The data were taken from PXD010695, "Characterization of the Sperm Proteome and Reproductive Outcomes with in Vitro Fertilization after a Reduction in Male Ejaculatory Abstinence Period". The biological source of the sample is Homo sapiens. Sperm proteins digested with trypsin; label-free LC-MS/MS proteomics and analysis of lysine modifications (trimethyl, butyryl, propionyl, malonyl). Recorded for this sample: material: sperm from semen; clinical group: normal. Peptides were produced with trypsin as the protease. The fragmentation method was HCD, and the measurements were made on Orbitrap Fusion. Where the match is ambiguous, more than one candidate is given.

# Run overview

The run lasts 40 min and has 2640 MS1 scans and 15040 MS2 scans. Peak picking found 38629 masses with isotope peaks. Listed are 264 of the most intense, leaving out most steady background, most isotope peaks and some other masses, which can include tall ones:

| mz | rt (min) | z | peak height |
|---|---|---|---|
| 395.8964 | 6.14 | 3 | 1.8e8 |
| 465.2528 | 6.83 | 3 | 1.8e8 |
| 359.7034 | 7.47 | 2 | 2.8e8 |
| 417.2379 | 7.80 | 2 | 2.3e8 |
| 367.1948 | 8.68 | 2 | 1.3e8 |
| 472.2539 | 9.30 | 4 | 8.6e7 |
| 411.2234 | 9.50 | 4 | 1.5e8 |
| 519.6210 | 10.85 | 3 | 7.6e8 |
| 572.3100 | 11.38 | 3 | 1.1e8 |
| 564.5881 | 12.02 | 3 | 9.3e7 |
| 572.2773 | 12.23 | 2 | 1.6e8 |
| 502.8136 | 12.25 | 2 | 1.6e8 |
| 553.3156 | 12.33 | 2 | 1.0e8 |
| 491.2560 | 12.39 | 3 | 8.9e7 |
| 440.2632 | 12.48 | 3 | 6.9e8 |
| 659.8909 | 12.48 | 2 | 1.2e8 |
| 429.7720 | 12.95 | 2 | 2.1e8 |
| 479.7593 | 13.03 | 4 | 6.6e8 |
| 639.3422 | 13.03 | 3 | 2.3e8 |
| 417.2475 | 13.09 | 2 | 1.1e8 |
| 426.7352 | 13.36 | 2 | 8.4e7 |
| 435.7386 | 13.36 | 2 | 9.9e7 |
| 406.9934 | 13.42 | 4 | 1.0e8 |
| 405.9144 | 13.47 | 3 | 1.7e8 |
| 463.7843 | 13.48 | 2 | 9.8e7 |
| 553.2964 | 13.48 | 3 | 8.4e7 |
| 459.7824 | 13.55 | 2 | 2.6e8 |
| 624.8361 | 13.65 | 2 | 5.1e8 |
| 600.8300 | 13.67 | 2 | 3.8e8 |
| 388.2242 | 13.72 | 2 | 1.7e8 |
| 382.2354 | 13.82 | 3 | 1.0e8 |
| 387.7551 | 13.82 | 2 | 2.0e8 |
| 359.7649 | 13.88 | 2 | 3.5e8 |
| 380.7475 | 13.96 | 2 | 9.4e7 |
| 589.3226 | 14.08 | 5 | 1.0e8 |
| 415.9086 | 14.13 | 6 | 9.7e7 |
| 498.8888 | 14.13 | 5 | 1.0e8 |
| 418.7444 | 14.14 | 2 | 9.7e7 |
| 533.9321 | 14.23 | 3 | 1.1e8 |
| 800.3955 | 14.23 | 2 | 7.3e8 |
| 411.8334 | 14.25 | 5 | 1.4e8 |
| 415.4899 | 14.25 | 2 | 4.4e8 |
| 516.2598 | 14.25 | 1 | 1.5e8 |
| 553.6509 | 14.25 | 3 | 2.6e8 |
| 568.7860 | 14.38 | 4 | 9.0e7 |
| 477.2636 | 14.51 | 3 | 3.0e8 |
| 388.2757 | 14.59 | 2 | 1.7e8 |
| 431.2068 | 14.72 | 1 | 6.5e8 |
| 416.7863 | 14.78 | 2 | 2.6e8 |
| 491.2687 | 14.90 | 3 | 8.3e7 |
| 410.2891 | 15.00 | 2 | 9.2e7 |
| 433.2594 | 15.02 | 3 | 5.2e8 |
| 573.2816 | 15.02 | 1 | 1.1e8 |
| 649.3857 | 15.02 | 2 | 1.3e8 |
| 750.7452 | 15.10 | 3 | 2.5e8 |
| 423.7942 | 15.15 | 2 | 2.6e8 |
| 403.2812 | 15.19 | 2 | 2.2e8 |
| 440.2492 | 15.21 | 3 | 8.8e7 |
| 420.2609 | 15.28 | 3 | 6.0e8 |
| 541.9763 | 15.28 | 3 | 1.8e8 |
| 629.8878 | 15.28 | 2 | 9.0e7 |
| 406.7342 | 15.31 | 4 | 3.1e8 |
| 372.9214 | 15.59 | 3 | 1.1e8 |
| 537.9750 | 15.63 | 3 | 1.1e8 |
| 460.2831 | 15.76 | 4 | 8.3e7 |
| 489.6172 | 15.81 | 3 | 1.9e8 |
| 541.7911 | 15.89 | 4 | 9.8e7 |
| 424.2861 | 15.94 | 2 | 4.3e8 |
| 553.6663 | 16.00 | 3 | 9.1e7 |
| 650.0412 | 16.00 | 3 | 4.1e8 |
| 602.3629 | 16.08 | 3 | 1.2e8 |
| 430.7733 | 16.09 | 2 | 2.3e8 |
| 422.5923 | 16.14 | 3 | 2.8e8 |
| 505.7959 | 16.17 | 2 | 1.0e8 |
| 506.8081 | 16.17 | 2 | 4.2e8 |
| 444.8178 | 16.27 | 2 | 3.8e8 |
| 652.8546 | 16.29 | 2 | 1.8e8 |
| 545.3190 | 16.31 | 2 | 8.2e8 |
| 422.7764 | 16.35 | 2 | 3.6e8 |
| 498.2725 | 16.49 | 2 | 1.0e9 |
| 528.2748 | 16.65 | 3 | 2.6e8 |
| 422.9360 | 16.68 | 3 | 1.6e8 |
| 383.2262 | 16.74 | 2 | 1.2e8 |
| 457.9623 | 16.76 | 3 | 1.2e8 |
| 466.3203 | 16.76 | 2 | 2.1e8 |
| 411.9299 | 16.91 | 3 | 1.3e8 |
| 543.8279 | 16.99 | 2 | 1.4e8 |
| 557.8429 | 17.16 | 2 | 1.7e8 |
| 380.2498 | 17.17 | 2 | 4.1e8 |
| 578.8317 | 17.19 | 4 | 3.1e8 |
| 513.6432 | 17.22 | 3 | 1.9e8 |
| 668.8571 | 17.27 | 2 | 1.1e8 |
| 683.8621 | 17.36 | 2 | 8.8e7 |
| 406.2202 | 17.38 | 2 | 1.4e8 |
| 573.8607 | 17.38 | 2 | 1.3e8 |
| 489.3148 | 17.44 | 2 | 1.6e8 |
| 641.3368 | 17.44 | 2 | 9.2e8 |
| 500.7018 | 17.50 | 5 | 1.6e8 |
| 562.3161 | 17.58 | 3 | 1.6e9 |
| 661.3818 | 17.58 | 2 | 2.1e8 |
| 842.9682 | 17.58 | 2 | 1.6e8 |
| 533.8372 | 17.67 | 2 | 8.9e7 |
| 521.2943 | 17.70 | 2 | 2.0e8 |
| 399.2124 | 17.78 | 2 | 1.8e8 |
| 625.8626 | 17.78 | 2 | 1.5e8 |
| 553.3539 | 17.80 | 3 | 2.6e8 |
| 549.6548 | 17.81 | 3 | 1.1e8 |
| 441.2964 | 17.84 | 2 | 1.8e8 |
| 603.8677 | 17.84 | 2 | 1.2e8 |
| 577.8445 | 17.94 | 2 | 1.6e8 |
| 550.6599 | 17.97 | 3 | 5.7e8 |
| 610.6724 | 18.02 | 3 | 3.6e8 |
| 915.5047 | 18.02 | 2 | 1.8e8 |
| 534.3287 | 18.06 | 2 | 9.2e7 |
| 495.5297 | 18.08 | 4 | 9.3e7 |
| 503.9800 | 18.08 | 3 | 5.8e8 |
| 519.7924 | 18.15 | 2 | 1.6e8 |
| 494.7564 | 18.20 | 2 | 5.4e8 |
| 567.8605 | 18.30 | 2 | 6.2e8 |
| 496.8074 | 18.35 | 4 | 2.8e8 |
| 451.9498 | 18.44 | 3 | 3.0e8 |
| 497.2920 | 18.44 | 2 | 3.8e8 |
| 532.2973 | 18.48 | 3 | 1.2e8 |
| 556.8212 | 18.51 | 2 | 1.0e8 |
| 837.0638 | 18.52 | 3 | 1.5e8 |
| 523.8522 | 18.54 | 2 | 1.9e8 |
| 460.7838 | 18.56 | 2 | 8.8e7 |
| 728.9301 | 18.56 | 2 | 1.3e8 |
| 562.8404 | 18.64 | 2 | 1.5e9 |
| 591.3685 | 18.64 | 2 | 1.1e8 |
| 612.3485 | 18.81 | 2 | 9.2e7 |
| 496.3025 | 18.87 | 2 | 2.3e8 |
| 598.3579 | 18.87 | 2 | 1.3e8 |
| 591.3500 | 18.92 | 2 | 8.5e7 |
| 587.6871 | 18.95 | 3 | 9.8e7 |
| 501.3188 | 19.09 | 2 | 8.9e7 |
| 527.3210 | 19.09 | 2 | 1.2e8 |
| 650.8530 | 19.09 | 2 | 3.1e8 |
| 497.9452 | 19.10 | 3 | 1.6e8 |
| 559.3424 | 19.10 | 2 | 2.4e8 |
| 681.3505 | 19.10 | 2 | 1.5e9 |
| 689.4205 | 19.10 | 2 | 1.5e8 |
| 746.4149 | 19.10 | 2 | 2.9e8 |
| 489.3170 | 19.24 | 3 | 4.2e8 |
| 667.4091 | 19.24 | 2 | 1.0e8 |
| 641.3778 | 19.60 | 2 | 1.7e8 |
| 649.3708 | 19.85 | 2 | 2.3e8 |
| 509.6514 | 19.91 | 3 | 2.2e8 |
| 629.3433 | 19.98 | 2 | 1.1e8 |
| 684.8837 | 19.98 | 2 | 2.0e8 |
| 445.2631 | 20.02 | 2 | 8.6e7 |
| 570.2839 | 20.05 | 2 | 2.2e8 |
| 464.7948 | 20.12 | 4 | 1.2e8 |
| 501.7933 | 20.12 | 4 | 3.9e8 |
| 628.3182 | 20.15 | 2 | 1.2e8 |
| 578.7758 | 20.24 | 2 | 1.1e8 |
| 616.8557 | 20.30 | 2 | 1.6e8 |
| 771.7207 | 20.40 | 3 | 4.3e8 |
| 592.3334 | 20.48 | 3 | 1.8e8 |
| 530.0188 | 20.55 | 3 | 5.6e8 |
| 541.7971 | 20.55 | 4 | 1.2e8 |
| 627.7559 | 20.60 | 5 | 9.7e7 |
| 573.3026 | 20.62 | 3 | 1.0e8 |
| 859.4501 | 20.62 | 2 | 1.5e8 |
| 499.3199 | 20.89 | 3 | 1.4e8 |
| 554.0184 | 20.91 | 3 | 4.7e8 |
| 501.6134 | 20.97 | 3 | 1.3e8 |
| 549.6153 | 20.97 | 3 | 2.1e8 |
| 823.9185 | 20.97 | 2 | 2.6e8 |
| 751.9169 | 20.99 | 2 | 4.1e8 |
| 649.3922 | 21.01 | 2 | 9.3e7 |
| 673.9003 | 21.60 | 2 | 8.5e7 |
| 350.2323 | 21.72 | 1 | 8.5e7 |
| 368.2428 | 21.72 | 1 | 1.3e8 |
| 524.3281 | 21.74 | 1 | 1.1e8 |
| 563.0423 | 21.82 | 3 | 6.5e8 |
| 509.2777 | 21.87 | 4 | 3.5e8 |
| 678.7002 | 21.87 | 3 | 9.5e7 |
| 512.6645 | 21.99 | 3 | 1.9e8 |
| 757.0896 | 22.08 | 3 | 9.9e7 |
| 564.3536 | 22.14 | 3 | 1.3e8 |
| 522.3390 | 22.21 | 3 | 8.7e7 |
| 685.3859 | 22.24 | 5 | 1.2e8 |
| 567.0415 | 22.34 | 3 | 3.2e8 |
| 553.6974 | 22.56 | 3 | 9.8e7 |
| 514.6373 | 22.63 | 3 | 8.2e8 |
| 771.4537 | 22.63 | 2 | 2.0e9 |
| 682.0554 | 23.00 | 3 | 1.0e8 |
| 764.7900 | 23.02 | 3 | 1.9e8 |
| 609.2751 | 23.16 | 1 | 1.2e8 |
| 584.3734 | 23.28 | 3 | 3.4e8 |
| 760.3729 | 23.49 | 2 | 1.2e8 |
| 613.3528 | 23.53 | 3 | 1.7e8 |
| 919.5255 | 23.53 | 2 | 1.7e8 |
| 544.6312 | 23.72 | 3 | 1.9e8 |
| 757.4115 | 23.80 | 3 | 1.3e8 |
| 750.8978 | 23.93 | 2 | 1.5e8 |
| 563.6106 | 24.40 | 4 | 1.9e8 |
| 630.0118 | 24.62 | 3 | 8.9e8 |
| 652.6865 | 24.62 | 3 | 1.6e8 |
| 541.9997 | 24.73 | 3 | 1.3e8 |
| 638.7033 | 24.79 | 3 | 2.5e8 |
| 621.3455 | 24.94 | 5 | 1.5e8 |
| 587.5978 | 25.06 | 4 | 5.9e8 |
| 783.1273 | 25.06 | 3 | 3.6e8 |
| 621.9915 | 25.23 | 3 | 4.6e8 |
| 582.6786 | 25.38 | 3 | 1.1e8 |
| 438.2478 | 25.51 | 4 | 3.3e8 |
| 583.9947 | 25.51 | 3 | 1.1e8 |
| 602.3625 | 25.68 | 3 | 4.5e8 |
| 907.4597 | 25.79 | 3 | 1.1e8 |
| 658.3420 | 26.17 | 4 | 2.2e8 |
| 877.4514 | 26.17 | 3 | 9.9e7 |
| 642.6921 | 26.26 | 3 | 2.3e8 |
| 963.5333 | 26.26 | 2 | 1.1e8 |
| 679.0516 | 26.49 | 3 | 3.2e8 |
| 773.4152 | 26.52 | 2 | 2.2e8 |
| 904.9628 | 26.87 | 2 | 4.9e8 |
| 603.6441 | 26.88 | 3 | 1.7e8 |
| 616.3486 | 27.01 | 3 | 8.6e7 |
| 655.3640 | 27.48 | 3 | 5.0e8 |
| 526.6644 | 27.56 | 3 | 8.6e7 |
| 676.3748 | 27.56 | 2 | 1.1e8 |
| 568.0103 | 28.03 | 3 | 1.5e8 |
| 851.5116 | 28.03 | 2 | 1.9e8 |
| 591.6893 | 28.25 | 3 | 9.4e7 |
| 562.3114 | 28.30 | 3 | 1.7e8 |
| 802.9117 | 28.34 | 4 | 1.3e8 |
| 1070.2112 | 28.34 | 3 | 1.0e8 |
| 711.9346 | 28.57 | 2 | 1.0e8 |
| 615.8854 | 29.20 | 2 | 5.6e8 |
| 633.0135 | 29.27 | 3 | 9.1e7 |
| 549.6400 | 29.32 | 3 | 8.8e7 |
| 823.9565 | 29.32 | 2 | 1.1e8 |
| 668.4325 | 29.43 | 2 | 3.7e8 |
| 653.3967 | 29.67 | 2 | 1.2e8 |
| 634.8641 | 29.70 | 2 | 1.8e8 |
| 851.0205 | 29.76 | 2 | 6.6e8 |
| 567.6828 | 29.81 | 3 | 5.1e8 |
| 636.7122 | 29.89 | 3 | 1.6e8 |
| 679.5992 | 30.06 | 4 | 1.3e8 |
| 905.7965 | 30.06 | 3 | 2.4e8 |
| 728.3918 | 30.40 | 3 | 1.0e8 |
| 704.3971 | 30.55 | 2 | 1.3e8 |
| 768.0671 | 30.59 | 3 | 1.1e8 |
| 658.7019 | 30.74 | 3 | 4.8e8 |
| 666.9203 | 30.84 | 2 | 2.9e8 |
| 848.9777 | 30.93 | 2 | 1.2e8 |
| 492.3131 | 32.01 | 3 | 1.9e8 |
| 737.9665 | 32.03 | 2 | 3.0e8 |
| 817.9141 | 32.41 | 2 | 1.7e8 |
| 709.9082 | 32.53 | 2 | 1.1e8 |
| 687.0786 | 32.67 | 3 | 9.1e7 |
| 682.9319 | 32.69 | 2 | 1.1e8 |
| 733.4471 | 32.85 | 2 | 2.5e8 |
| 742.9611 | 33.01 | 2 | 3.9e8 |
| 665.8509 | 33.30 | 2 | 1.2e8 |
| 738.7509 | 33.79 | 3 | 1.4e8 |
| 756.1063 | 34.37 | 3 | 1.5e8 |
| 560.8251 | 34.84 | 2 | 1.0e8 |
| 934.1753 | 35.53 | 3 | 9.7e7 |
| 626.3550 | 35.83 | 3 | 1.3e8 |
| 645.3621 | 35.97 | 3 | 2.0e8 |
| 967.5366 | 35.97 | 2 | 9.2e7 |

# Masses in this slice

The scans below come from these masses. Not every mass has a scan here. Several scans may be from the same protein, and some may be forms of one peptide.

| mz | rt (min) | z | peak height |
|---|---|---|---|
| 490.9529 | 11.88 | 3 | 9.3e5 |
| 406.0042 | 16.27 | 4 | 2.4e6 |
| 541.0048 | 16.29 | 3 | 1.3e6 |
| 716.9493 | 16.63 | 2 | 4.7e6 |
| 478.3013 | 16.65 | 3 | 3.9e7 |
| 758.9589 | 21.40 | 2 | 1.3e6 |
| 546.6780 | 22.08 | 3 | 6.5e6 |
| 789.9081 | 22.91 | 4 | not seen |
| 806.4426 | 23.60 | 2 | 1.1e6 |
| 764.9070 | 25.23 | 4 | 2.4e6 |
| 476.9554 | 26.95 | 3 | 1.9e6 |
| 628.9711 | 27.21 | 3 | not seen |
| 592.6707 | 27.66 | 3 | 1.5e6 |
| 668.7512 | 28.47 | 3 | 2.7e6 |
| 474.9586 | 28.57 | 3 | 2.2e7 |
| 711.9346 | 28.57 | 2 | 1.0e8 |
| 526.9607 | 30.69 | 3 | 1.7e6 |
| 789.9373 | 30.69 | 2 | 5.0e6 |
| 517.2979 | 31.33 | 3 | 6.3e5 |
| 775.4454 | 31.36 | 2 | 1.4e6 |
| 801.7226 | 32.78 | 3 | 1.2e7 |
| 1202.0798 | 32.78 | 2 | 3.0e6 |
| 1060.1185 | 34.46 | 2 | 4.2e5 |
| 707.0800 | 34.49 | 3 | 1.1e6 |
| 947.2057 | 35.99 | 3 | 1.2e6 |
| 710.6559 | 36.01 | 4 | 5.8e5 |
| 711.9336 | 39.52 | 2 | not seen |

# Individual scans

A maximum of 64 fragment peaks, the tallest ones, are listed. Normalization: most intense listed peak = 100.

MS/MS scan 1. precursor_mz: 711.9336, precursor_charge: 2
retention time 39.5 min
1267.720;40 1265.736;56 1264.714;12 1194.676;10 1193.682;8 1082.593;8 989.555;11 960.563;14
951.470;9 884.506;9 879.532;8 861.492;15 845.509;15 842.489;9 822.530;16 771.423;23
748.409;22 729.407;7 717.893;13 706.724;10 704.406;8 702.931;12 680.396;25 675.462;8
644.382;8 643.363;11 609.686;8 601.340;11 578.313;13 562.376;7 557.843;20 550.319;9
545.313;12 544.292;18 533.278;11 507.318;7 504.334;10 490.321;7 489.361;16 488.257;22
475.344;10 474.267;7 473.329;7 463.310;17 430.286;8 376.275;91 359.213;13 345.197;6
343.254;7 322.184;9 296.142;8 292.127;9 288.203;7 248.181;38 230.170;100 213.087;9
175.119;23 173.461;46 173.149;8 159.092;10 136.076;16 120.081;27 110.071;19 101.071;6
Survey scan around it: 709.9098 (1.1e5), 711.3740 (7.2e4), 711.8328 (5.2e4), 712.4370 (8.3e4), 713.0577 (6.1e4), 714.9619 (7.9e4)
Assignment: [TMT6plex]-EELFIVSK[TMT6plex] (prob. 99%)
From: Aldo-keto reductase family 1 member B1 (AKR1B1, P15121)
Interpreted peaks:
mz,ion
120.081,immonium F
230.170,tag ion
359.213,b1
376.275,y1
463.310,y2
488.257,b2
562.376,y3
601.340,b3
675.462,y4
702.931,prec-H2O^2
748.409,b4
822.530,y5
861.492,b5
960.563,b6

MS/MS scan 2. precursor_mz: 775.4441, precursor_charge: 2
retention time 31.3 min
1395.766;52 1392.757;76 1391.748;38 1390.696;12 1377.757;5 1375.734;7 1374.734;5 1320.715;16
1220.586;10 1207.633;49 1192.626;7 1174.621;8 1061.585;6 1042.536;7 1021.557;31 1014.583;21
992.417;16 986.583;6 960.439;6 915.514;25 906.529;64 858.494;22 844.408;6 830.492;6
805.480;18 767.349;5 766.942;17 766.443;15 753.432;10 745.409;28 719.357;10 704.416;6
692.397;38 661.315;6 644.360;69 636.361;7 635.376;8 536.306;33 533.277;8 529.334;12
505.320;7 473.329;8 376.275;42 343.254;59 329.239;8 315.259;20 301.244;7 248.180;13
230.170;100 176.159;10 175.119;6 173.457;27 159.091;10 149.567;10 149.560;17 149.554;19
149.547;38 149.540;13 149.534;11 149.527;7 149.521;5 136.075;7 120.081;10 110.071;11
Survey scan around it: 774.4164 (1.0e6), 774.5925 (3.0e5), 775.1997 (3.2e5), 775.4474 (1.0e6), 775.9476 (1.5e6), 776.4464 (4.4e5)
Assignment: [TMT6plex]-LWN[Deamidated]TLGVC[Carbamidomethyl]K[TMT6plex] (prob. 99%)
From: Small ribosomal subunit protein RACK1 (RACK1, P63244)
Interpreted peaks:
mz,ion
159.091,immonium W
230.170,tag ion
315.259,a1
343.254,b1
376.275,y1
529.334,b2
536.306,y2
635.376,y3
644.360,b3
692.397,y4
745.409,b4
766.443,prec-H2O^2
766.942,prec-H2O^2 isotope
805.480,y5
858.494,b5
906.529,y6
915.514,b6
986.583,a7
1014.583,b7
1021.557,y7
1174.621,b8
1207.633,y8

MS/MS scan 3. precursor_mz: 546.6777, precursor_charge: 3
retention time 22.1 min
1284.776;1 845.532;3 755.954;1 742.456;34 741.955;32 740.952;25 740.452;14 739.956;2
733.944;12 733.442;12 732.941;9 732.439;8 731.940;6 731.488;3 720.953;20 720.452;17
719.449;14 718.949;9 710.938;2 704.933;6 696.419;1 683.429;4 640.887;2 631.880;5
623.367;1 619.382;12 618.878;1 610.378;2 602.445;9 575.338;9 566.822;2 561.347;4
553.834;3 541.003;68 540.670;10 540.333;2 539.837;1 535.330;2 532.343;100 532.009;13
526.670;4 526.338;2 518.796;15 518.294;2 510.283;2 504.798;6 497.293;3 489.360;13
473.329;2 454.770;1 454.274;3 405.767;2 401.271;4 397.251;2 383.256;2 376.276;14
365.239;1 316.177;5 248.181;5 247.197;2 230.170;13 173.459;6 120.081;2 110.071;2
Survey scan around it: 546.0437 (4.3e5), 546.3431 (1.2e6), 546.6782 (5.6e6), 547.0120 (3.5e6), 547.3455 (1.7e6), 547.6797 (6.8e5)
Assignment: [TMT6plex]-FRFLNELIK[TMT6plex] (prob. 98%)
From: ADP-ribosylation factor-binding protein GGA3 (GGA3, Q9NZ52) (or a close relative)
Interpreted peaks:
mz,ion
120.081,immonium F
230.170,tag ion
376.276,y1
397.251,b4^2
454.274,b5^2
489.360,y2
510.283,b6-NH3^2
518.796,b6^2
540.670,prec-H2O^3
541.003,prec-NH3^3
566.822,b7-NH3^2
575.338,b7^2
602.445,y3
623.367,b8-NH3^2
631.880,b8^2
731.488,y4
845.532,y5

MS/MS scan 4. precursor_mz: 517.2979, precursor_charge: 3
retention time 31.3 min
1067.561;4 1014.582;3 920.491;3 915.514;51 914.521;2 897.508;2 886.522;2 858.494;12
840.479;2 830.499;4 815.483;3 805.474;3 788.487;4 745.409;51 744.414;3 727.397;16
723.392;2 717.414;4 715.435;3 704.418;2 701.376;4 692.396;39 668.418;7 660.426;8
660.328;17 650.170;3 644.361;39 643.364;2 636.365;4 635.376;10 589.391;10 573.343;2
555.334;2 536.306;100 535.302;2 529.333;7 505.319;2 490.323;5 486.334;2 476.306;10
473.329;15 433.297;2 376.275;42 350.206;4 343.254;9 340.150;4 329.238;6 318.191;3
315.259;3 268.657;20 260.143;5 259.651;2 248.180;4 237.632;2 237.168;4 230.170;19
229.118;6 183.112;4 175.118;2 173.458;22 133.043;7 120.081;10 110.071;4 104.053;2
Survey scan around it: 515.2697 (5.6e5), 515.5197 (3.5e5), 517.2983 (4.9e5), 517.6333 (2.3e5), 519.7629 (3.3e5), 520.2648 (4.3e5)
The same neutral mass as scan 2, in a different charge state and at about the same time. Recurring here: scan 2's b5, b6, b7, y1, y2, y3, y4 and y5.
Assignment: [TMT6plex]-LWN[Deamidated]TLGVC[Carbamidomethyl]K[TMT6plex] (prob. 99%)
From: Small ribosomal subunit protein RACK1 (RACK1, P63244)
Interpreted peaks:
mz,ion
133.043,immonium C(cam)
230.170,tag ion
260.143,y2-NH3^2
268.657,y2^2
315.259,a1
318.191,y3^2
343.254,b1
376.275,y1
529.333,b2
536.306,y2
635.376,y3
644.361,b3
692.396,y4
717.414,a4
727.397,b4-H2O
745.409,b4
805.474,y5
830.499,a5
840.479,b5-H2O
858.494,b5
897.508,b6-H2O
915.514,b6
1014.582,b7

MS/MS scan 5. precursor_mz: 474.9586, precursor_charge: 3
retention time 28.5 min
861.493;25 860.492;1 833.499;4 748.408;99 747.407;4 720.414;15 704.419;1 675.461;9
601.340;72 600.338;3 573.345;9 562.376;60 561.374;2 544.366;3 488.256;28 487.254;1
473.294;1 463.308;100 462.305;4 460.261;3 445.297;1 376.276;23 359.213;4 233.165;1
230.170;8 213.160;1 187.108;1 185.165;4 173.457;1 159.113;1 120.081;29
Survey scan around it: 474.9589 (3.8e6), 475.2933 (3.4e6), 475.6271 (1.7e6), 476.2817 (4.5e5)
The same neutral mass as scan 1, in a different charge state, but 11 min earlier. Shared peaks include that scan's b2, b3, b4, b5, y1, y2, y3 and y4.
Assignment: [TMT6plex]-EELFIVSK[TMT6plex] (prob. 99%)
From: Aldo-keto reductase family 1 member B1 (AKR1B1, P15121)
Interpreted peaks:
mz,ion
120.081,immonium F
159.113,VS-CO internal
185.165,IV-CO internal
187.108,VS internal
213.160,IV internal
230.170,tag ion
359.213,b1
376.276,y1
445.297,y2-H2O
460.261,a2
463.308,y2
488.256,b2
544.366,y3-H2O
562.376,y3
573.345,a3
601.340,b3
675.461,y4
720.414,a4
748.408,b4
833.499,a5
861.493,b5

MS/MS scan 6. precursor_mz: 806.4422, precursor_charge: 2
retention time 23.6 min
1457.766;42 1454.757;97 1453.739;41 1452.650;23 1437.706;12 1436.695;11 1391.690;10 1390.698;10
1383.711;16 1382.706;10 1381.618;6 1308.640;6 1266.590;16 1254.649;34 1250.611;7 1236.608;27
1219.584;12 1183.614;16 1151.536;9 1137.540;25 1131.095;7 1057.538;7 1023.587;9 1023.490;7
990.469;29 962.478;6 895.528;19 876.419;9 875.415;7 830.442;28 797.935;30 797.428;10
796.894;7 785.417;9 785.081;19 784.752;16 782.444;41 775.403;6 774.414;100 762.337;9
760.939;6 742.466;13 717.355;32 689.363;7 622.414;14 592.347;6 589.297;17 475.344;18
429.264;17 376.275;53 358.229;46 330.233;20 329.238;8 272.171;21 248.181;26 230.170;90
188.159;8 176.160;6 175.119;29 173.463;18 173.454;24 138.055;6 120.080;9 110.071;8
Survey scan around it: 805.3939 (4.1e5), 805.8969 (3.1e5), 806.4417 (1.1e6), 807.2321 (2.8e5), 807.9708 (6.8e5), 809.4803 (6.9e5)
Assignment: [TMT6plex]-QAC[Carbamidomethyl]QIC[Carbamidomethyl]FVK[TMT6plex] (prob. 99%)
From: Zinc finger CCCH domain-containing protein 7A (ZC3H7A, Q8IWR0)
Interpreted peaks:
mz,ion
120.080,immonium F
230.170,tag ion
330.233,a1
358.229,b1
376.275,y1
429.264,b2
475.344,y2
589.297,b3
622.414,y3
689.363,a4
717.355,b4
782.444,y4
797.428,prec-H2O^2
797.935,prec-NH3^2
830.442,b5
895.528,y5
962.478,a6
990.469,b6
1023.587,y6
1137.540,b7
1183.614,y7
1219.584,b8-NH3
1236.608,b8
1254.649,y8

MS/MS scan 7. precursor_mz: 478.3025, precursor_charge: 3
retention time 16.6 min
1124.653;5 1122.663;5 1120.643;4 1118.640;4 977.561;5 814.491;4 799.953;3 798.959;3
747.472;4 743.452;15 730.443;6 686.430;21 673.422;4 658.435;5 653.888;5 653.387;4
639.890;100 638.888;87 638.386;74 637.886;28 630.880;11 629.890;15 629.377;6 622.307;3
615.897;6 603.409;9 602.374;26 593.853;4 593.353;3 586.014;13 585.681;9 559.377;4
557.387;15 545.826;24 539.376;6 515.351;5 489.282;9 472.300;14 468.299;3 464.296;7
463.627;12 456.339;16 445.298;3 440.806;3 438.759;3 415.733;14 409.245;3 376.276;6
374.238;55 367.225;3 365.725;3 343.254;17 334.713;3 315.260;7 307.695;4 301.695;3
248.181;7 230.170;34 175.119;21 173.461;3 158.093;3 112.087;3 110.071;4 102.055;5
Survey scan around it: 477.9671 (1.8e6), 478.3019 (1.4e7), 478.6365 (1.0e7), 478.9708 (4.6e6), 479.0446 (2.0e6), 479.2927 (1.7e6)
Assignment: [TMT6plex]-LITEGASK[TMT6plex]R (prob. 99%)
From: Isocitrate dehydrogenase [NAD] subunit alpha, mitochondrial (IDH3A, P50213)
Interpreted peaks:
mz,ion
102.055,immonium E
112.087,immonium R-NH3
158.093,y1-NH3
175.119,y1
230.170,tag ion
301.695,y3-NH3^2
315.260,a1
343.254,b1
365.725,y5-NH3^2
374.238,y5^2
438.759,y6^2
456.339,b2
472.300,prec-H2O^3
489.282,y7^2
515.351,y2-NH3
539.376,b3-H2O
545.826,y8^2
557.387,b3
629.890,b8^2
658.435,a4
673.422,y4-NH3
686.430,b4
730.443,y5-NH3
743.452,b5
747.472,y5
814.491,b6
977.561,y7

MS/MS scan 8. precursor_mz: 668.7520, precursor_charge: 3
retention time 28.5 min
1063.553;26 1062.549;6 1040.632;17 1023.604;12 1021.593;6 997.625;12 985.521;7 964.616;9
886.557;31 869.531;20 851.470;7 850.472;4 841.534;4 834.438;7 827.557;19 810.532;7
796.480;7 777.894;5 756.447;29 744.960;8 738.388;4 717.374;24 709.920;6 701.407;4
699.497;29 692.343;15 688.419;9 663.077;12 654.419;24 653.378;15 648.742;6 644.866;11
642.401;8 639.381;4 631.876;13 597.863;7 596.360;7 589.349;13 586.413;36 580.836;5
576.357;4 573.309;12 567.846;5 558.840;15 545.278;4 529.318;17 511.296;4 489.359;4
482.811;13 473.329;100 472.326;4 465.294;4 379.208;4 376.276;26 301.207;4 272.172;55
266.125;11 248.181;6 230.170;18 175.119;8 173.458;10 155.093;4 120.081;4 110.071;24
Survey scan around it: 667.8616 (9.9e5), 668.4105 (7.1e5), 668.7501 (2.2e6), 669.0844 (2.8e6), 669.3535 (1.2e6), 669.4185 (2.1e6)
Assignment: unassigned
Some peaks fit a peptide that may have been co-isolated: [TMT6plex]-DEAFPPVPQSLGYK[TMT6plex], charge 3, m/z 669.37; its peaks: y1 376.276, b3 545.278, y3 596.360, b4 692.343, y5 796.480, b7 985.521, y7 1021.593

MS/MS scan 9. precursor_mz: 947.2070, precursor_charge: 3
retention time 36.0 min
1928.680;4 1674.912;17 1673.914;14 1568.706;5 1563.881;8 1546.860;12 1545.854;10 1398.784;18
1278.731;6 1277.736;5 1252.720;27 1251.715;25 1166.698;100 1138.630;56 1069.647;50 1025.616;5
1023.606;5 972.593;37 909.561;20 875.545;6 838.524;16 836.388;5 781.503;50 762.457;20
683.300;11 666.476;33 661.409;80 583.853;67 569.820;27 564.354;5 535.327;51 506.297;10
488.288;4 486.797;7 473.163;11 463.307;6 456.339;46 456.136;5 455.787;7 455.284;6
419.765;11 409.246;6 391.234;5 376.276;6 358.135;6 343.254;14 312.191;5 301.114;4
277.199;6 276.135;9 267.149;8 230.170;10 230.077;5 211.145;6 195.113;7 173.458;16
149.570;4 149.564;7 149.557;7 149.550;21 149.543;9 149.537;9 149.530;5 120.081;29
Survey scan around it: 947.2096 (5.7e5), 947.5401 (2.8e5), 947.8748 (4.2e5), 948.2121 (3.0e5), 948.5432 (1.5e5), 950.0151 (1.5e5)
Assignment: [TMT6plex]-LLPIDGANDLFFQPPPLTPTSK[TMT6plex] (prob. 99%)
From: Protein O-GlcNAcase (OGA, O60502)
Interpreted peaks:
mz,ion
120.081,immonium F
195.113,PP internal
211.145,LP internal
230.077,ND internal
230.170,tag ion
276.135,FQ internal
301.114,AND internal
312.191,PLT internal
343.254,b1
358.135,DGAN internal
376.276,y1
409.246,PPLT internal
456.339,b2
463.307,y2
486.797,y7^2
506.297,PPPLT internal
535.327,y8^2
564.354,y3
583.853,y9^2
661.409,y4
666.476,b4
762.457,y5
781.503,b5
838.524,b6
875.545,y6
909.561,b7
972.593,y7
1023.606,b8
1069.647,y8
1138.630,b9
1166.698,y9
1251.715,b10
1252.720,b10 isotope
1277.736,y10-NH3
1278.731,y10-NH3 isotope
1398.784,b11
1545.854,b12
1546.860,b12 isotope
1673.914,b13
1674.912,b13 isotope

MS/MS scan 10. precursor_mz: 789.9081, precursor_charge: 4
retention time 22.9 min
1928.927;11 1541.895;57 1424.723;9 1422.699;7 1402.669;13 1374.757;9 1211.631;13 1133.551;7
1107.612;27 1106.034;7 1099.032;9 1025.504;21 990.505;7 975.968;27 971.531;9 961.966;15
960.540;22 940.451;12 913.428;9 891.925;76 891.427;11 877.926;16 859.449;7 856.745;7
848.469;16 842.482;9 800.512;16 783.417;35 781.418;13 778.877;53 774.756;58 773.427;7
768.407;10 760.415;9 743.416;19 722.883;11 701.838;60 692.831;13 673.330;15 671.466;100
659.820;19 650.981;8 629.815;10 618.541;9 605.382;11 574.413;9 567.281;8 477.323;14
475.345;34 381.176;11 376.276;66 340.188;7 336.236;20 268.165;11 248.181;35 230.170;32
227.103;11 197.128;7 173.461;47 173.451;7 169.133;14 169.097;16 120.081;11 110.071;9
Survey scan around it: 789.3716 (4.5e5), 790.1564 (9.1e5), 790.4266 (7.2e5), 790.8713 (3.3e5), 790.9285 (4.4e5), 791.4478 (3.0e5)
Assignment: [TMT6plex]-SRPNASGGAAC[Carbamidomethyl]SGPGPEPAVFC[Carbamidomethyl]EPVVK[TMT6plex] (prob. 99%)
From: 2',5'-phosphodiesterase 12 (PDE12, Q6L8Q7)
Interpreted peaks:
mz,ion
120.081,immonium F
169.097,PA internal
169.133,PV-CO internal
197.128,PV internal
227.103,PE internal
230.170,tag ion
268.165,PAV internal
336.236,y4^2
376.276,y1
381.176,PGPE internal
475.345,y2
574.413,y3
629.815,b11^2
671.466,y4
673.330,b12^2
692.831,b13-H2O^2
701.838,b13^2
778.877,b15^2
800.512,y5
891.925,b17^2
940.451,b18^2
960.540,y6
975.968,b19^2
1025.504,b20^2
1099.032,b21^2
1107.612,y7
1374.757,y10
1402.669,b13

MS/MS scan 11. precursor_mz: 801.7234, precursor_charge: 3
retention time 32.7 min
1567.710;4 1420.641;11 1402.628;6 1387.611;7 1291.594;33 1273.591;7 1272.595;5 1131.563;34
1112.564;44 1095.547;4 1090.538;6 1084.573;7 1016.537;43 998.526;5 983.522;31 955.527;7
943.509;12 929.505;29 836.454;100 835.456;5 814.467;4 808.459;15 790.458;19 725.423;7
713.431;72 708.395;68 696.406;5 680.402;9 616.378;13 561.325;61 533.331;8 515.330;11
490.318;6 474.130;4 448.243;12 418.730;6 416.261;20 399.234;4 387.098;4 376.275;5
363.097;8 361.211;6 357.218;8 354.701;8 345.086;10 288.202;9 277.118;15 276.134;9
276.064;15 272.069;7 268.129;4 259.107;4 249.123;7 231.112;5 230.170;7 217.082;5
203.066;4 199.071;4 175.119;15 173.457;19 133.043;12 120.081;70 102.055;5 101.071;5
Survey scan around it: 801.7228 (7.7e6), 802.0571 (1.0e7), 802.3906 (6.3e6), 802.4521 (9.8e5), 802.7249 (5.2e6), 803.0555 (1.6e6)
Assignment: [TMT6plex]-MSLFQFEC[Carbamidomethyl]DSESPTVQLR (prob. 99%)
From: Fascin-3 (FSCN3, Q9NQT6)
Interpreted peaks:
mz,ion
101.071,immonium Q
102.055,immonium E
120.081,immonium F
133.043,immonium C(cam)
175.119,y1
199.071,SE-H2O internal
203.066,DS internal
217.082,SE internal
230.170,tag ion
249.123,FE-CO internal
259.107,FE-H2O internal
276.064,C[Carbamidomethyl]D internal
276.134,FQ internal
277.118,FE internal
288.202,y2
345.086,C[Carbamidomethyl]DS-H2O internal
357.218,y6^2
361.211,b1
363.097,C[Carbamidomethyl]DS internal
399.234,y3-NH3
416.261,y3
448.243,b2
515.330,y4
533.331,a3
561.325,b3
616.378,y5
680.402,a4
696.406,y6-NH3
708.395,b4
713.431,y6
808.459,a5
836.454,b5
929.505,y8
955.527,a6
983.522,b6
998.526,y9-H2O
1016.537,y9
1084.573,a7
1095.547,b7-NH3
1112.564,b7
1131.563,y10
1272.595,b8
1273.591,y11-H2O
1291.594,y11
1387.611,b9
1402.628,y12-H2O
1420.641,y12
1567.710,y13

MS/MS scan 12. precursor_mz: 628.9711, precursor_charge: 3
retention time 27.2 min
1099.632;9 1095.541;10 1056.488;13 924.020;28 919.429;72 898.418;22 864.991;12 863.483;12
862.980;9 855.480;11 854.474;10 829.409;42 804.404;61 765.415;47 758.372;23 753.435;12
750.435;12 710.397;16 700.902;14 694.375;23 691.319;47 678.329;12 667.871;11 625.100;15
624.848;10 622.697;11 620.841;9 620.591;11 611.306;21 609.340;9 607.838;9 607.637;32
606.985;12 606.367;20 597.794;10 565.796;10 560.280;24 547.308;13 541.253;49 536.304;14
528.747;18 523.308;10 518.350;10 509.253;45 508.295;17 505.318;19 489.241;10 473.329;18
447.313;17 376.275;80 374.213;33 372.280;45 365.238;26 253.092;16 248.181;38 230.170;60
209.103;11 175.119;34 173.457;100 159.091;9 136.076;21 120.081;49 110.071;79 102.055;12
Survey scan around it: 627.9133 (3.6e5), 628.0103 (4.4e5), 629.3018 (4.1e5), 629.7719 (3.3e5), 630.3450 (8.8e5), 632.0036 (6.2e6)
Assignment: [TMT6plex]-YM[Oxidation]AFAHDLMADAQR (prob. 99%)
From: Arylsulfatase A (ARSA, P15289)
Interpreted peaks:
mz,ion
110.071,immonium H
120.081,immonium F
136.076,immonium Y
175.119,y1
230.170,tag ion
365.238,a1
374.213,y3
489.241,y4
528.747,y9^2
541.253,b7^2
547.308,b3-CH4SO
560.280,y5
597.794,b8^2
607.637,prec-CH4SO^3
611.306,b3
691.319,y6
694.375,b4-CH4SO
758.372,b4
765.415,b5-CH4SO
804.404,y7
829.409,b5
919.429,y8
1056.488,y9

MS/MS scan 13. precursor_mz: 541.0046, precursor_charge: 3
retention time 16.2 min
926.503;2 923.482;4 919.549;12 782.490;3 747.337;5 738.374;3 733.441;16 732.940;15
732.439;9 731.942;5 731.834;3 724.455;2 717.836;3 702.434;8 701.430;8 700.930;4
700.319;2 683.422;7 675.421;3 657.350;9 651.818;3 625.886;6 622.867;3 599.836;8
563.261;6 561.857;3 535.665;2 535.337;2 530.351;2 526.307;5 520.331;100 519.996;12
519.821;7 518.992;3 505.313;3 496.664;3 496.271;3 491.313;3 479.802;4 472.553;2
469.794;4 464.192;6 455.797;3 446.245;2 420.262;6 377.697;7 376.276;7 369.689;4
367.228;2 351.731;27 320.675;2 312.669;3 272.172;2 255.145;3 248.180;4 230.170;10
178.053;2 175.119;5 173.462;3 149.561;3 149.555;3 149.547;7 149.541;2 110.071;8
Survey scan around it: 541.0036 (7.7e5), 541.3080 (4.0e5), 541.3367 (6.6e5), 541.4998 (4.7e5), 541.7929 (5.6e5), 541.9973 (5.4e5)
Assignment: [TMT6plex]-K[TMT6plex]DHVALQVPR (prob. 99%)
From: Protein chibby homolog 2 (CBY2, Q8NA61)
Interpreted peaks:
mz,ion
110.071,immonium H
175.119,y1
230.170,tag ion
255.145,y2-NH3
272.172,y2
351.731,b2^2
420.262,b3^2
469.794,b4^2
505.313,b5^2
561.857,b6^2
625.886,b7^2
675.421,b8^2
683.422,y6
782.490,y7
919.549,y8

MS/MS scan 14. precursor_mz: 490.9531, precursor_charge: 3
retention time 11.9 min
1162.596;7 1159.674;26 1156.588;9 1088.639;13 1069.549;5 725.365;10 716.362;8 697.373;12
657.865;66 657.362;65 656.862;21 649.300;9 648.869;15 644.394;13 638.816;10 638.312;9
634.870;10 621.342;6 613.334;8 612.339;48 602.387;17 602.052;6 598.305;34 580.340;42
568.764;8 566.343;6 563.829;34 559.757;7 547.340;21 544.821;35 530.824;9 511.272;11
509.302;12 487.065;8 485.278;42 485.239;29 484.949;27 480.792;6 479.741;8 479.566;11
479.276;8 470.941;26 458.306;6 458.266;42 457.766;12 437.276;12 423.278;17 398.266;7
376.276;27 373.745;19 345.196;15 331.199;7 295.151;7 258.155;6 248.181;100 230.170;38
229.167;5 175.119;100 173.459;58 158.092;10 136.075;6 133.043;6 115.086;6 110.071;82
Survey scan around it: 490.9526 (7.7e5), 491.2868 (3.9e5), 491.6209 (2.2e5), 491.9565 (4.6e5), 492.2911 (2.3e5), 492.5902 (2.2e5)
Assignment: [TMT6plex]-AFRAVVSQHAR (prob. 35%)
From: DNA topoisomerase 2-binding protein 1 (TOPBP1, Q92547), if the peptide is right
Interpreted peaks:
mz,ion
110.071,immonium H
158.092,y1-NH3
175.119,y1
230.170,tag ion
437.276,b6^2
480.792,b7^2
484.949,prec-H2O^3
485.278,prec-NH3^3
511.272,y4
544.821,b8^2
598.305,y5
648.869,b10^2
697.373,y6
1088.639,b8

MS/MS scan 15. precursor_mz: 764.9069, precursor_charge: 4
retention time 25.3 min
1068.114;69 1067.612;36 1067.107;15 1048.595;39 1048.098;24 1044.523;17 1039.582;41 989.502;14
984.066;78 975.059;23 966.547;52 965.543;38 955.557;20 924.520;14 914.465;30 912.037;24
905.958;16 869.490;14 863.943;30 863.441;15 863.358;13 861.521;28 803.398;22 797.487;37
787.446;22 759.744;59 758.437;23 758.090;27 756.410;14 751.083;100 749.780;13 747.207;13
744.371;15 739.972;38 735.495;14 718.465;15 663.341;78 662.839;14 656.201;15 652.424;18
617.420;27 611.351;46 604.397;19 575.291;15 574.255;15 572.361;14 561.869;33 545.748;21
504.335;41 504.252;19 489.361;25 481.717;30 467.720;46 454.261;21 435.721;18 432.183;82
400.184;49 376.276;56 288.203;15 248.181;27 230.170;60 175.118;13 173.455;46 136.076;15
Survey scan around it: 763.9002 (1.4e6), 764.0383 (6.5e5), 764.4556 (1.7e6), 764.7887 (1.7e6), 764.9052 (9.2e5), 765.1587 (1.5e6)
Assignment: [TMT6plex]-SHM[Oxidation]M[Oxidation]DVQGSTQDSAIK[TMT6plex]DFVLK[TMT6plex] (prob. 99%)
From: Protein disulfide-isomerase A4 (PDIA4, P13667)
Interpreted peaks:
mz,ion
230.170,tag ion
376.276,y1
400.184,DVQG internal
432.183,b5^2
454.261,b2
481.717,b6^2
489.361,y2
545.748,b7^2
574.255,b8^2
604.397,y6^2
652.424,y7-NH3^2
718.465,y4-NH3
735.495,y4
739.972,y9^2
797.487,y10^2
861.521,y11^2
863.358,b5
912.037,y12^2
955.557,y13^2
975.059,y14-H2O^2
984.066,y14^2
1039.582,y15-NH3^2
1048.098,y15^2
1048.595,y15^2 isotope

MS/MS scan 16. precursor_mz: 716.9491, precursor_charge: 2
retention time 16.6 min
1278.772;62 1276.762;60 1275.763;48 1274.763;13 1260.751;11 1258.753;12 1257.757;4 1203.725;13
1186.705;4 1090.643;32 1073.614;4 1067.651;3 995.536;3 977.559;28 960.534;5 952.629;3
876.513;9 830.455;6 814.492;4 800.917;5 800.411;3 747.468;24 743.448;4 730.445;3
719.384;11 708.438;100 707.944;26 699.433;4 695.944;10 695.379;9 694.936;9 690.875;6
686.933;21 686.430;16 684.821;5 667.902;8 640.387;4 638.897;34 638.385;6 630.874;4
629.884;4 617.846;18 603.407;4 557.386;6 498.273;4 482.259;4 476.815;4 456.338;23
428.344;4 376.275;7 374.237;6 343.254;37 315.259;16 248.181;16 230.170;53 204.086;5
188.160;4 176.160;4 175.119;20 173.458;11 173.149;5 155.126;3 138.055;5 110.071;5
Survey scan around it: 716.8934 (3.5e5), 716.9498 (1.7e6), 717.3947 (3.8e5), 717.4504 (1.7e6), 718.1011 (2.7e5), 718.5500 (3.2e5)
The same neutral mass as scan 7, at another charge and at about the same time. Shared peaks include that scan's b3, b4, b5, b6, y1, y5, y5^2 and y7.
Assignment: [TMT6plex]-LITEGASK[TMT6plex]R (prob. 99%)
From: Isocitrate dehydrogenase [NAD] subunit alpha, mitochondrial (IDH3A, P50213)
Interpreted peaks:
mz,ion
175.119,y1
230.170,tag ion
315.259,a1
343.254,b1
374.237,y5^2
428.344,a2
456.338,b2
557.386,b3
686.430,b4
707.944,prec-H2O^2
708.438,prec-NH3^2
730.445,y5-NH3
743.448,b5
747.468,y5
814.492,b6
876.513,y6
960.534,y7-NH3
977.559,y7
1073.614,y8-NH3
1090.643,y8

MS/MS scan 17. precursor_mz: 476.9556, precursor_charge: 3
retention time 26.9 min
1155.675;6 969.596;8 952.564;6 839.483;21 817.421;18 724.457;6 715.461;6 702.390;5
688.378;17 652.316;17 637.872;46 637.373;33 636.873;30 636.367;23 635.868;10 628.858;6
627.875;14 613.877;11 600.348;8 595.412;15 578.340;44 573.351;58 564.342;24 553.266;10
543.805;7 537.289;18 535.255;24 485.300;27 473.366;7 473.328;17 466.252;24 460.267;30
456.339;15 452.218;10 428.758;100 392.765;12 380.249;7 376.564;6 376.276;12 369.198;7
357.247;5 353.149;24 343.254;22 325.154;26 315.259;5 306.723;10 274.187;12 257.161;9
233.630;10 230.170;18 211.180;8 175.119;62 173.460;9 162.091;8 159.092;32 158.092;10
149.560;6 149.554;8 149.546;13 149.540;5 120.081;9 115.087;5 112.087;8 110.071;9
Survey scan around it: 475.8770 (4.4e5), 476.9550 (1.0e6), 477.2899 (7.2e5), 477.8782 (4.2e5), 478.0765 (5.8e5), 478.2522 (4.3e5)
Assignment: [TMT6plex]-LLREDLWVR (prob. 99%)
From: N-acetylglucosamine-6-phosphate deacetylase (AMDHD2, Q9Y303)
Interpreted peaks:
mz,ion
112.087,immonium R-NH3
158.092,y1-NH3
159.092,immonium W
175.119,y1
230.170,tag ion
257.161,y2-NH3
274.187,y2
306.723,b3^2
315.259,a1
343.254,b1
428.758,b5^2
456.339,b2
460.267,y3
485.300,b6^2
543.805,y8^2
573.351,y4
578.340,b7^2
595.412,b3-NH3
627.875,b8^2
688.378,y5
724.457,b4-NH3
817.421,y6
839.483,b5-NH3
952.564,b6-NH3
969.596,b6
1155.675,b7

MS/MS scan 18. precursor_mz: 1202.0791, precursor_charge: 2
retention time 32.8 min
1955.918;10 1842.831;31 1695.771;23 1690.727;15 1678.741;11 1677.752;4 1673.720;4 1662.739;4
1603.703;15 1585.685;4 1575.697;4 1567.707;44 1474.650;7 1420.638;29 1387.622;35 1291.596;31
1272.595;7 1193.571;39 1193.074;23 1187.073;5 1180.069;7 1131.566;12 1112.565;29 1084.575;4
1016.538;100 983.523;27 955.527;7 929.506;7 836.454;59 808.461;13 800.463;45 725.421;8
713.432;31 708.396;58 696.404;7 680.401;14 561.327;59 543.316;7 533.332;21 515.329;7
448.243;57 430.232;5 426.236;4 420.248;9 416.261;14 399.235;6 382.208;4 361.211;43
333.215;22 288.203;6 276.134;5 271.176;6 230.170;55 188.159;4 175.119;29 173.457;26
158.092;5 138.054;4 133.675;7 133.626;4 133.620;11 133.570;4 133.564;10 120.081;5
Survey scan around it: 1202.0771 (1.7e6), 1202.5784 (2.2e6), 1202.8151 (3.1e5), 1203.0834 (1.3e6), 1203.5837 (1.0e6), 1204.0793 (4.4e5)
The same neutral mass as scan 11, in a different charge state and at about the same time. Shared peaks include that scan's y4, y6, y8, y9, y10, y11, y12 and y13.
Assignment: [TMT6plex]-MSLFQFEC[Carbamidomethyl]DSESPTVQLR (prob. 99%)
From: Fascin-3 (FSCN3, Q9NQT6)
Interpreted peaks:
mz,ion
120.081,immonium F
158.092,y1-NH3
175.119,y1
230.170,tag ion
271.176,y2-NH3
276.134,FQ internal
288.203,y2
333.215,a1
361.211,b1
399.235,y3-NH3
416.261,y3
420.248,a2
426.236,PTVQ internal
430.232,b2-H2O
448.243,b2
515.329,y4
533.332,a3
543.316,b3-H2O
561.327,b3
680.401,a4
696.404,y6-NH3
708.396,b4
713.432,y6
800.463,y7
808.461,a5
836.454,b5
929.506,y8
955.527,a6
983.523,b6
1016.538,y9
1084.575,a7
1112.565,b7
1131.566,y10
1193.074,prec-H2O^2
1193.571,prec-NH3^2
1272.595,b8
1291.596,y11
1387.622,b9
1420.638,y12
1474.650,b10
1567.707,y13
1575.697,a11
1585.685,b11-H2O
1603.703,b11
1662.739,a12
1677.752,y14-H2O
1678.741,y14-NH3
1690.727,b12
1695.771,y14
1842.831,y15
1955.918,y16

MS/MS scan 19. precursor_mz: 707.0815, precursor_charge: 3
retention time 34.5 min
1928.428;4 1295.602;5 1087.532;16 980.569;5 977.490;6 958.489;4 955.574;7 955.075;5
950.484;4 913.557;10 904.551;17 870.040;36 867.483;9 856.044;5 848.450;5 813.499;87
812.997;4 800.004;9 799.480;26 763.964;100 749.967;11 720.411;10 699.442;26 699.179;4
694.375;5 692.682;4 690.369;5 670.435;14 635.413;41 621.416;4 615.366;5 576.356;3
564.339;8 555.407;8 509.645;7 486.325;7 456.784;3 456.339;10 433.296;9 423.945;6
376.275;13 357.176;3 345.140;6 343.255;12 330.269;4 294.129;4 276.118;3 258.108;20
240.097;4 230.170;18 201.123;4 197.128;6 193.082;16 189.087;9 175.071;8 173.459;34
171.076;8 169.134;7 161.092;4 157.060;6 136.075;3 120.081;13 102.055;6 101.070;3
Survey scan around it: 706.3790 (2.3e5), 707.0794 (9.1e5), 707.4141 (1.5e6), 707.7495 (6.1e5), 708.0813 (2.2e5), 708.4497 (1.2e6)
Assignment: [TMT6plex]-IIVDELK[TMT6plex]QEVISTSS (prob. 99%)
From: Small ribosomal subunit protein RACK1 (RACK1, P63244)
Interpreted peaks:
mz,ion
101.070,immonium Q
102.055,immonium E
161.092,ST-CO internal
171.076,ST-H2O internal
175.071,y2-H2O
189.087,ST internal
193.082,y2
201.123,IS internal
230.170,tag ion
240.097,QE-H2O internal
258.108,QE internal
276.118,y3-H2O
294.129,y3
343.255,b1
357.176,QEV internal
456.339,b2
486.325,K[TMT6plex]Q internal
555.407,b3
615.366,K[TMT6plex]QE internal
635.413,b7^2
670.435,b4
699.442,b8^2
763.964,b9^2
799.480,b5
813.499,b10^2
870.040,b11^2
904.551,b12-H2O^2
913.557,b12^2
955.075,b13-H2O^2
955.574,b13-NH3^2

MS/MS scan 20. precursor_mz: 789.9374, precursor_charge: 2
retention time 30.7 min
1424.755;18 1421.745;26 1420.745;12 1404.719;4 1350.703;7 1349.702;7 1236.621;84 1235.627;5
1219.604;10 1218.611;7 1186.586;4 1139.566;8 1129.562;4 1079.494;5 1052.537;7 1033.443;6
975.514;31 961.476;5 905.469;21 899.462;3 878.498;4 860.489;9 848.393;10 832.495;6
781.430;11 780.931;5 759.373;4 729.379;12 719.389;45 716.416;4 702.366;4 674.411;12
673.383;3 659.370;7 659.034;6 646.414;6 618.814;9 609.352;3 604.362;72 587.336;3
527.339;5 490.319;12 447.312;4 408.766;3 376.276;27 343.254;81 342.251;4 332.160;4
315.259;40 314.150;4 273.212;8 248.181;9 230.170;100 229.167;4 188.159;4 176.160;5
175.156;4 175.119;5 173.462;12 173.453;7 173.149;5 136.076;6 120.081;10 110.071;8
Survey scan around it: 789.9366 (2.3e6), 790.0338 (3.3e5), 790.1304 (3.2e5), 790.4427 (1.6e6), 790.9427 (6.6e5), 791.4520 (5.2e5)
Assignment: [TMT6plex]-LPSFWN[Deamidated]NNK[TMT6plex] (prob. 99%)
From: Carboxypeptidase M (CPM, P14384)
Interpreted peaks:
mz,ion
120.081,immonium F
230.170,tag ion
314.150,PSF-H2O internal
315.259,a1
332.160,PSF internal
343.254,b1
376.276,y1
490.319,y2
527.339,b3
587.336,y3-NH3
604.362,y3
618.814,y8^2
646.414,a4
674.411,b4
702.366,y4-NH3
719.389,y4
780.931,prec-H2O^2
781.430,prec-NH3^2
832.495,a5
860.489,b5
905.469,y5
975.514,b6
1052.537,y6
1139.566,y7
1218.611,y8-H2O
1219.604,y8-NH3
1236.621,y8

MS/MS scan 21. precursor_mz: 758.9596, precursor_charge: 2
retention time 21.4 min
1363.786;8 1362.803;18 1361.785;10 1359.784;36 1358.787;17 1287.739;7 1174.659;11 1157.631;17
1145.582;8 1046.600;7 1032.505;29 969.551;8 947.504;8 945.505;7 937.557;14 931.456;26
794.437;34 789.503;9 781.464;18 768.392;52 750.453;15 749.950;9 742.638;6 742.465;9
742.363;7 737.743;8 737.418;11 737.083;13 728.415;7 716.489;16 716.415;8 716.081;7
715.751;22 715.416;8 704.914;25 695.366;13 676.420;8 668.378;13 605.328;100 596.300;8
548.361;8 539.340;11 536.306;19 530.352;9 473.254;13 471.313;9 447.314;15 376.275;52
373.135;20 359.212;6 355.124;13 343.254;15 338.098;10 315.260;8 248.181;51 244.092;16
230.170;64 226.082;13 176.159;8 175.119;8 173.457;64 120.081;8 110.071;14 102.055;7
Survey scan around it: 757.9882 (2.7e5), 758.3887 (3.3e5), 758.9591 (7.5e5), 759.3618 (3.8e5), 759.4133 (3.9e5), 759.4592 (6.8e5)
Assignment: [TMT6plex]-IQQELQTAK[TMT6plex] (prob. 99%)
From: Charged multivesicular body protein 4a (CHMP4A, Q9BY43)
Interpreted peaks:
mz,ion
102.055,immonium E
230.170,tag ion
315.260,a1
343.254,b1
376.275,y1
447.314,y2
471.313,b2
530.352,y3-H2O
548.361,y3
676.420,y4
728.415,b4
749.950,prec-H2O^2
750.453,prec-NH3^2
789.503,y5
969.551,b6
1046.600,y7
1157.631,y8-NH3
1174.659,y8

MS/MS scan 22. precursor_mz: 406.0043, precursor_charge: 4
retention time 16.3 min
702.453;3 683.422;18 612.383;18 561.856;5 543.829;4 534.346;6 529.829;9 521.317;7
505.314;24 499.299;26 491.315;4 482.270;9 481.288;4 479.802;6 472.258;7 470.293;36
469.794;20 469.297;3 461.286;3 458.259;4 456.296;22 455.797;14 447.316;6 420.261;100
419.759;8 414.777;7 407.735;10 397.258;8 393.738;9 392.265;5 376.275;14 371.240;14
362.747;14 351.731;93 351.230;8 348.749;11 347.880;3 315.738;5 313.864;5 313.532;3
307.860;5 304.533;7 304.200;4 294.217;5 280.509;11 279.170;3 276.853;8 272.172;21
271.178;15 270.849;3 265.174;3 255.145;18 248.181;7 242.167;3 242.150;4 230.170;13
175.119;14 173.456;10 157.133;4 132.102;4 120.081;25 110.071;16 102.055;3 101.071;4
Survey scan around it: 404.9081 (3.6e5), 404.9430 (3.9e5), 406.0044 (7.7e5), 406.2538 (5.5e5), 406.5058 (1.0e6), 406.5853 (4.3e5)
Same neutral mass as scan 13, at another charge and at about the same time. The peaks in common include that scan's b2^2, b3^2, b4^2, b5^2, b6^2, y1, y2 and y6.
Assignment: [TMT6plex]-K[TMT6plex]DHVALQVPR (prob. 99%)
From: Protein chibby homolog 2 (CBY2, Q8NA61)
Interpreted peaks:
mz,ion
101.071,immonium Q
110.071,immonium H
175.119,y1
230.170,tag ion
242.150,LQ internal
255.145,y2-NH3
272.172,y2
280.509,b3^3
294.217,b1^2
313.532,b4^3
351.731,b2^2
371.240,y3
420.261,b3^2
461.286,b4-NH3^2
469.794,b4^2
481.288,y4-H2O
482.270,y4-NH3
499.299,y4
505.314,b5^2
561.856,b6^2
612.383,y5
683.422,y6
702.453,b2

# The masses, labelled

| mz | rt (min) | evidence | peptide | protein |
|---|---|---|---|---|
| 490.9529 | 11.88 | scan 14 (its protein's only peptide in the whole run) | [TMT6plex]-AFRAVVSQHAR (only a guess) | TOPBP1, if the peptide is right (rests on one peptide) |
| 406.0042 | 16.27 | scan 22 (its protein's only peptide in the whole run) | [TMT6plex]-K[TMT6plex]DHVALQVPR | CBY2 (rests on one peptide) |
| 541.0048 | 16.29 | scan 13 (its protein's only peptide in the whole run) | [TMT6plex]-K[TMT6plex]DHVALQVPR | CBY2 (rests on one peptide) |
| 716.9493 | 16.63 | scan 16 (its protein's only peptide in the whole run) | [TMT6plex]-LITEGASK[TMT6plex]R | IDH3A (rests on one peptide) |
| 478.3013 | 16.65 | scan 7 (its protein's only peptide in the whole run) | [TMT6plex]-LITEGASK[TMT6plex]R | IDH3A (rests on one peptide) |
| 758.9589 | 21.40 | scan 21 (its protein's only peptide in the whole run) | [TMT6plex]-IQQELQTAK[TMT6plex] | CHMP4A (rests on one peptide) |
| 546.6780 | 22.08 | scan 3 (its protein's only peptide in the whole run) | [TMT6plex]-FRFLNELIK[TMT6plex] | GGA3 (or a close relative) (rests on one peptide) |
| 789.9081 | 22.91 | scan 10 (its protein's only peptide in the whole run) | [TMT6plex]-SRPNASGGAAC[Carbamidomethyl]SGPGPEPAVFC[Carbamidomethyl]EPVVK[TMT6plex] | PDE12 (rests on one peptide) |
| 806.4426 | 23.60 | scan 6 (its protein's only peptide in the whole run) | [TMT6plex]-QAC[Carbamidomethyl]QIC[Carbamidomethyl]FVK[TMT6plex] | ZC3H7A (rests on one peptide) |
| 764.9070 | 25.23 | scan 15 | [TMT6plex]-SHM[Oxidation]M[Oxidation]DVQGSTQDSAIK[TMT6plex]DFVLK[TMT6plex] | PDIA4 |
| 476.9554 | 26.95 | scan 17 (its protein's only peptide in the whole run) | [TMT6plex]-LLREDLWVR | AMDHD2 (rests on one peptide) |
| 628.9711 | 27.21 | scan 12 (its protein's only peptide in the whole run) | [TMT6plex]-YM[Oxidation]AFAHDLMADAQR | ARSA (rests on one peptide) |
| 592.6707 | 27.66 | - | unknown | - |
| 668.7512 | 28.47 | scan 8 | unknown | - |
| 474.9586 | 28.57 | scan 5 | [TMT6plex]-EELFIVSK[TMT6plex] | AKR1B1 |
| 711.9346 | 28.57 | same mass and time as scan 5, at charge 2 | [TMT6plex]-EELFIVSK[TMT6plex] | AKR1B1 |
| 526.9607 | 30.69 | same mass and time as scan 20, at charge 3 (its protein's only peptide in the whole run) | [TMT6plex]-LPSFWN[Deamidated]NNK[TMT6plex] | CPM (rests on one peptide) |
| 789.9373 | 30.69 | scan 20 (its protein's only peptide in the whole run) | [TMT6plex]-LPSFWN[Deamidated]NNK[TMT6plex] | CPM (rests on one peptide) |
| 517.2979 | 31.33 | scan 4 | [TMT6plex]-LWN[Deamidated]TLGVC[Carbamidomethyl]K[TMT6plex] | RACK1 |
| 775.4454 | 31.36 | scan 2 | [TMT6plex]-LWN[Deamidated]TLGVC[Carbamidomethyl]K[TMT6plex] | RACK1 |
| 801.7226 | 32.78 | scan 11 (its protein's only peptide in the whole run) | [TMT6plex]-MSLFQFEC[Carbamidomethyl]DSESPTVQLR | FSCN3 (rests on one peptide) |
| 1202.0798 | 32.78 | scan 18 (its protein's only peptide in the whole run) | [TMT6plex]-MSLFQFEC[Carbamidomethyl]DSESPTVQLR | FSCN3 (rests on one peptide) |
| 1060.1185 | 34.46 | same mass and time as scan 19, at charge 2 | [TMT6plex]-IIVDELK[TMT6plex]QEVISTSS | RACK1 |
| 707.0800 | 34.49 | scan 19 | [TMT6plex]-IIVDELK[TMT6plex]QEVISTSS | RACK1 |
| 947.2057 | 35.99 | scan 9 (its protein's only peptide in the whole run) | [TMT6plex]-LLPIDGANDLFFQPPPLTPTSK[TMT6plex] | OGA (rests on one peptide) |
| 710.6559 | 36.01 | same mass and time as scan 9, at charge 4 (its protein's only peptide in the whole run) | [TMT6plex]-LLPIDGANDLFFQPPPLTPTSK[TMT6plex] | OGA (rests on one peptide) |
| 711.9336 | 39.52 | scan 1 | [TMT6plex]-EELFIVSK[TMT6plex] | AKR1B1 |

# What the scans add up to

- Scans 2, 4 and 19: 2 peptides of Small ribosomal subunit protein RACK1 (RACK1, P63244). These scans cover residues 131-139 and 265-279 of its 317 residues.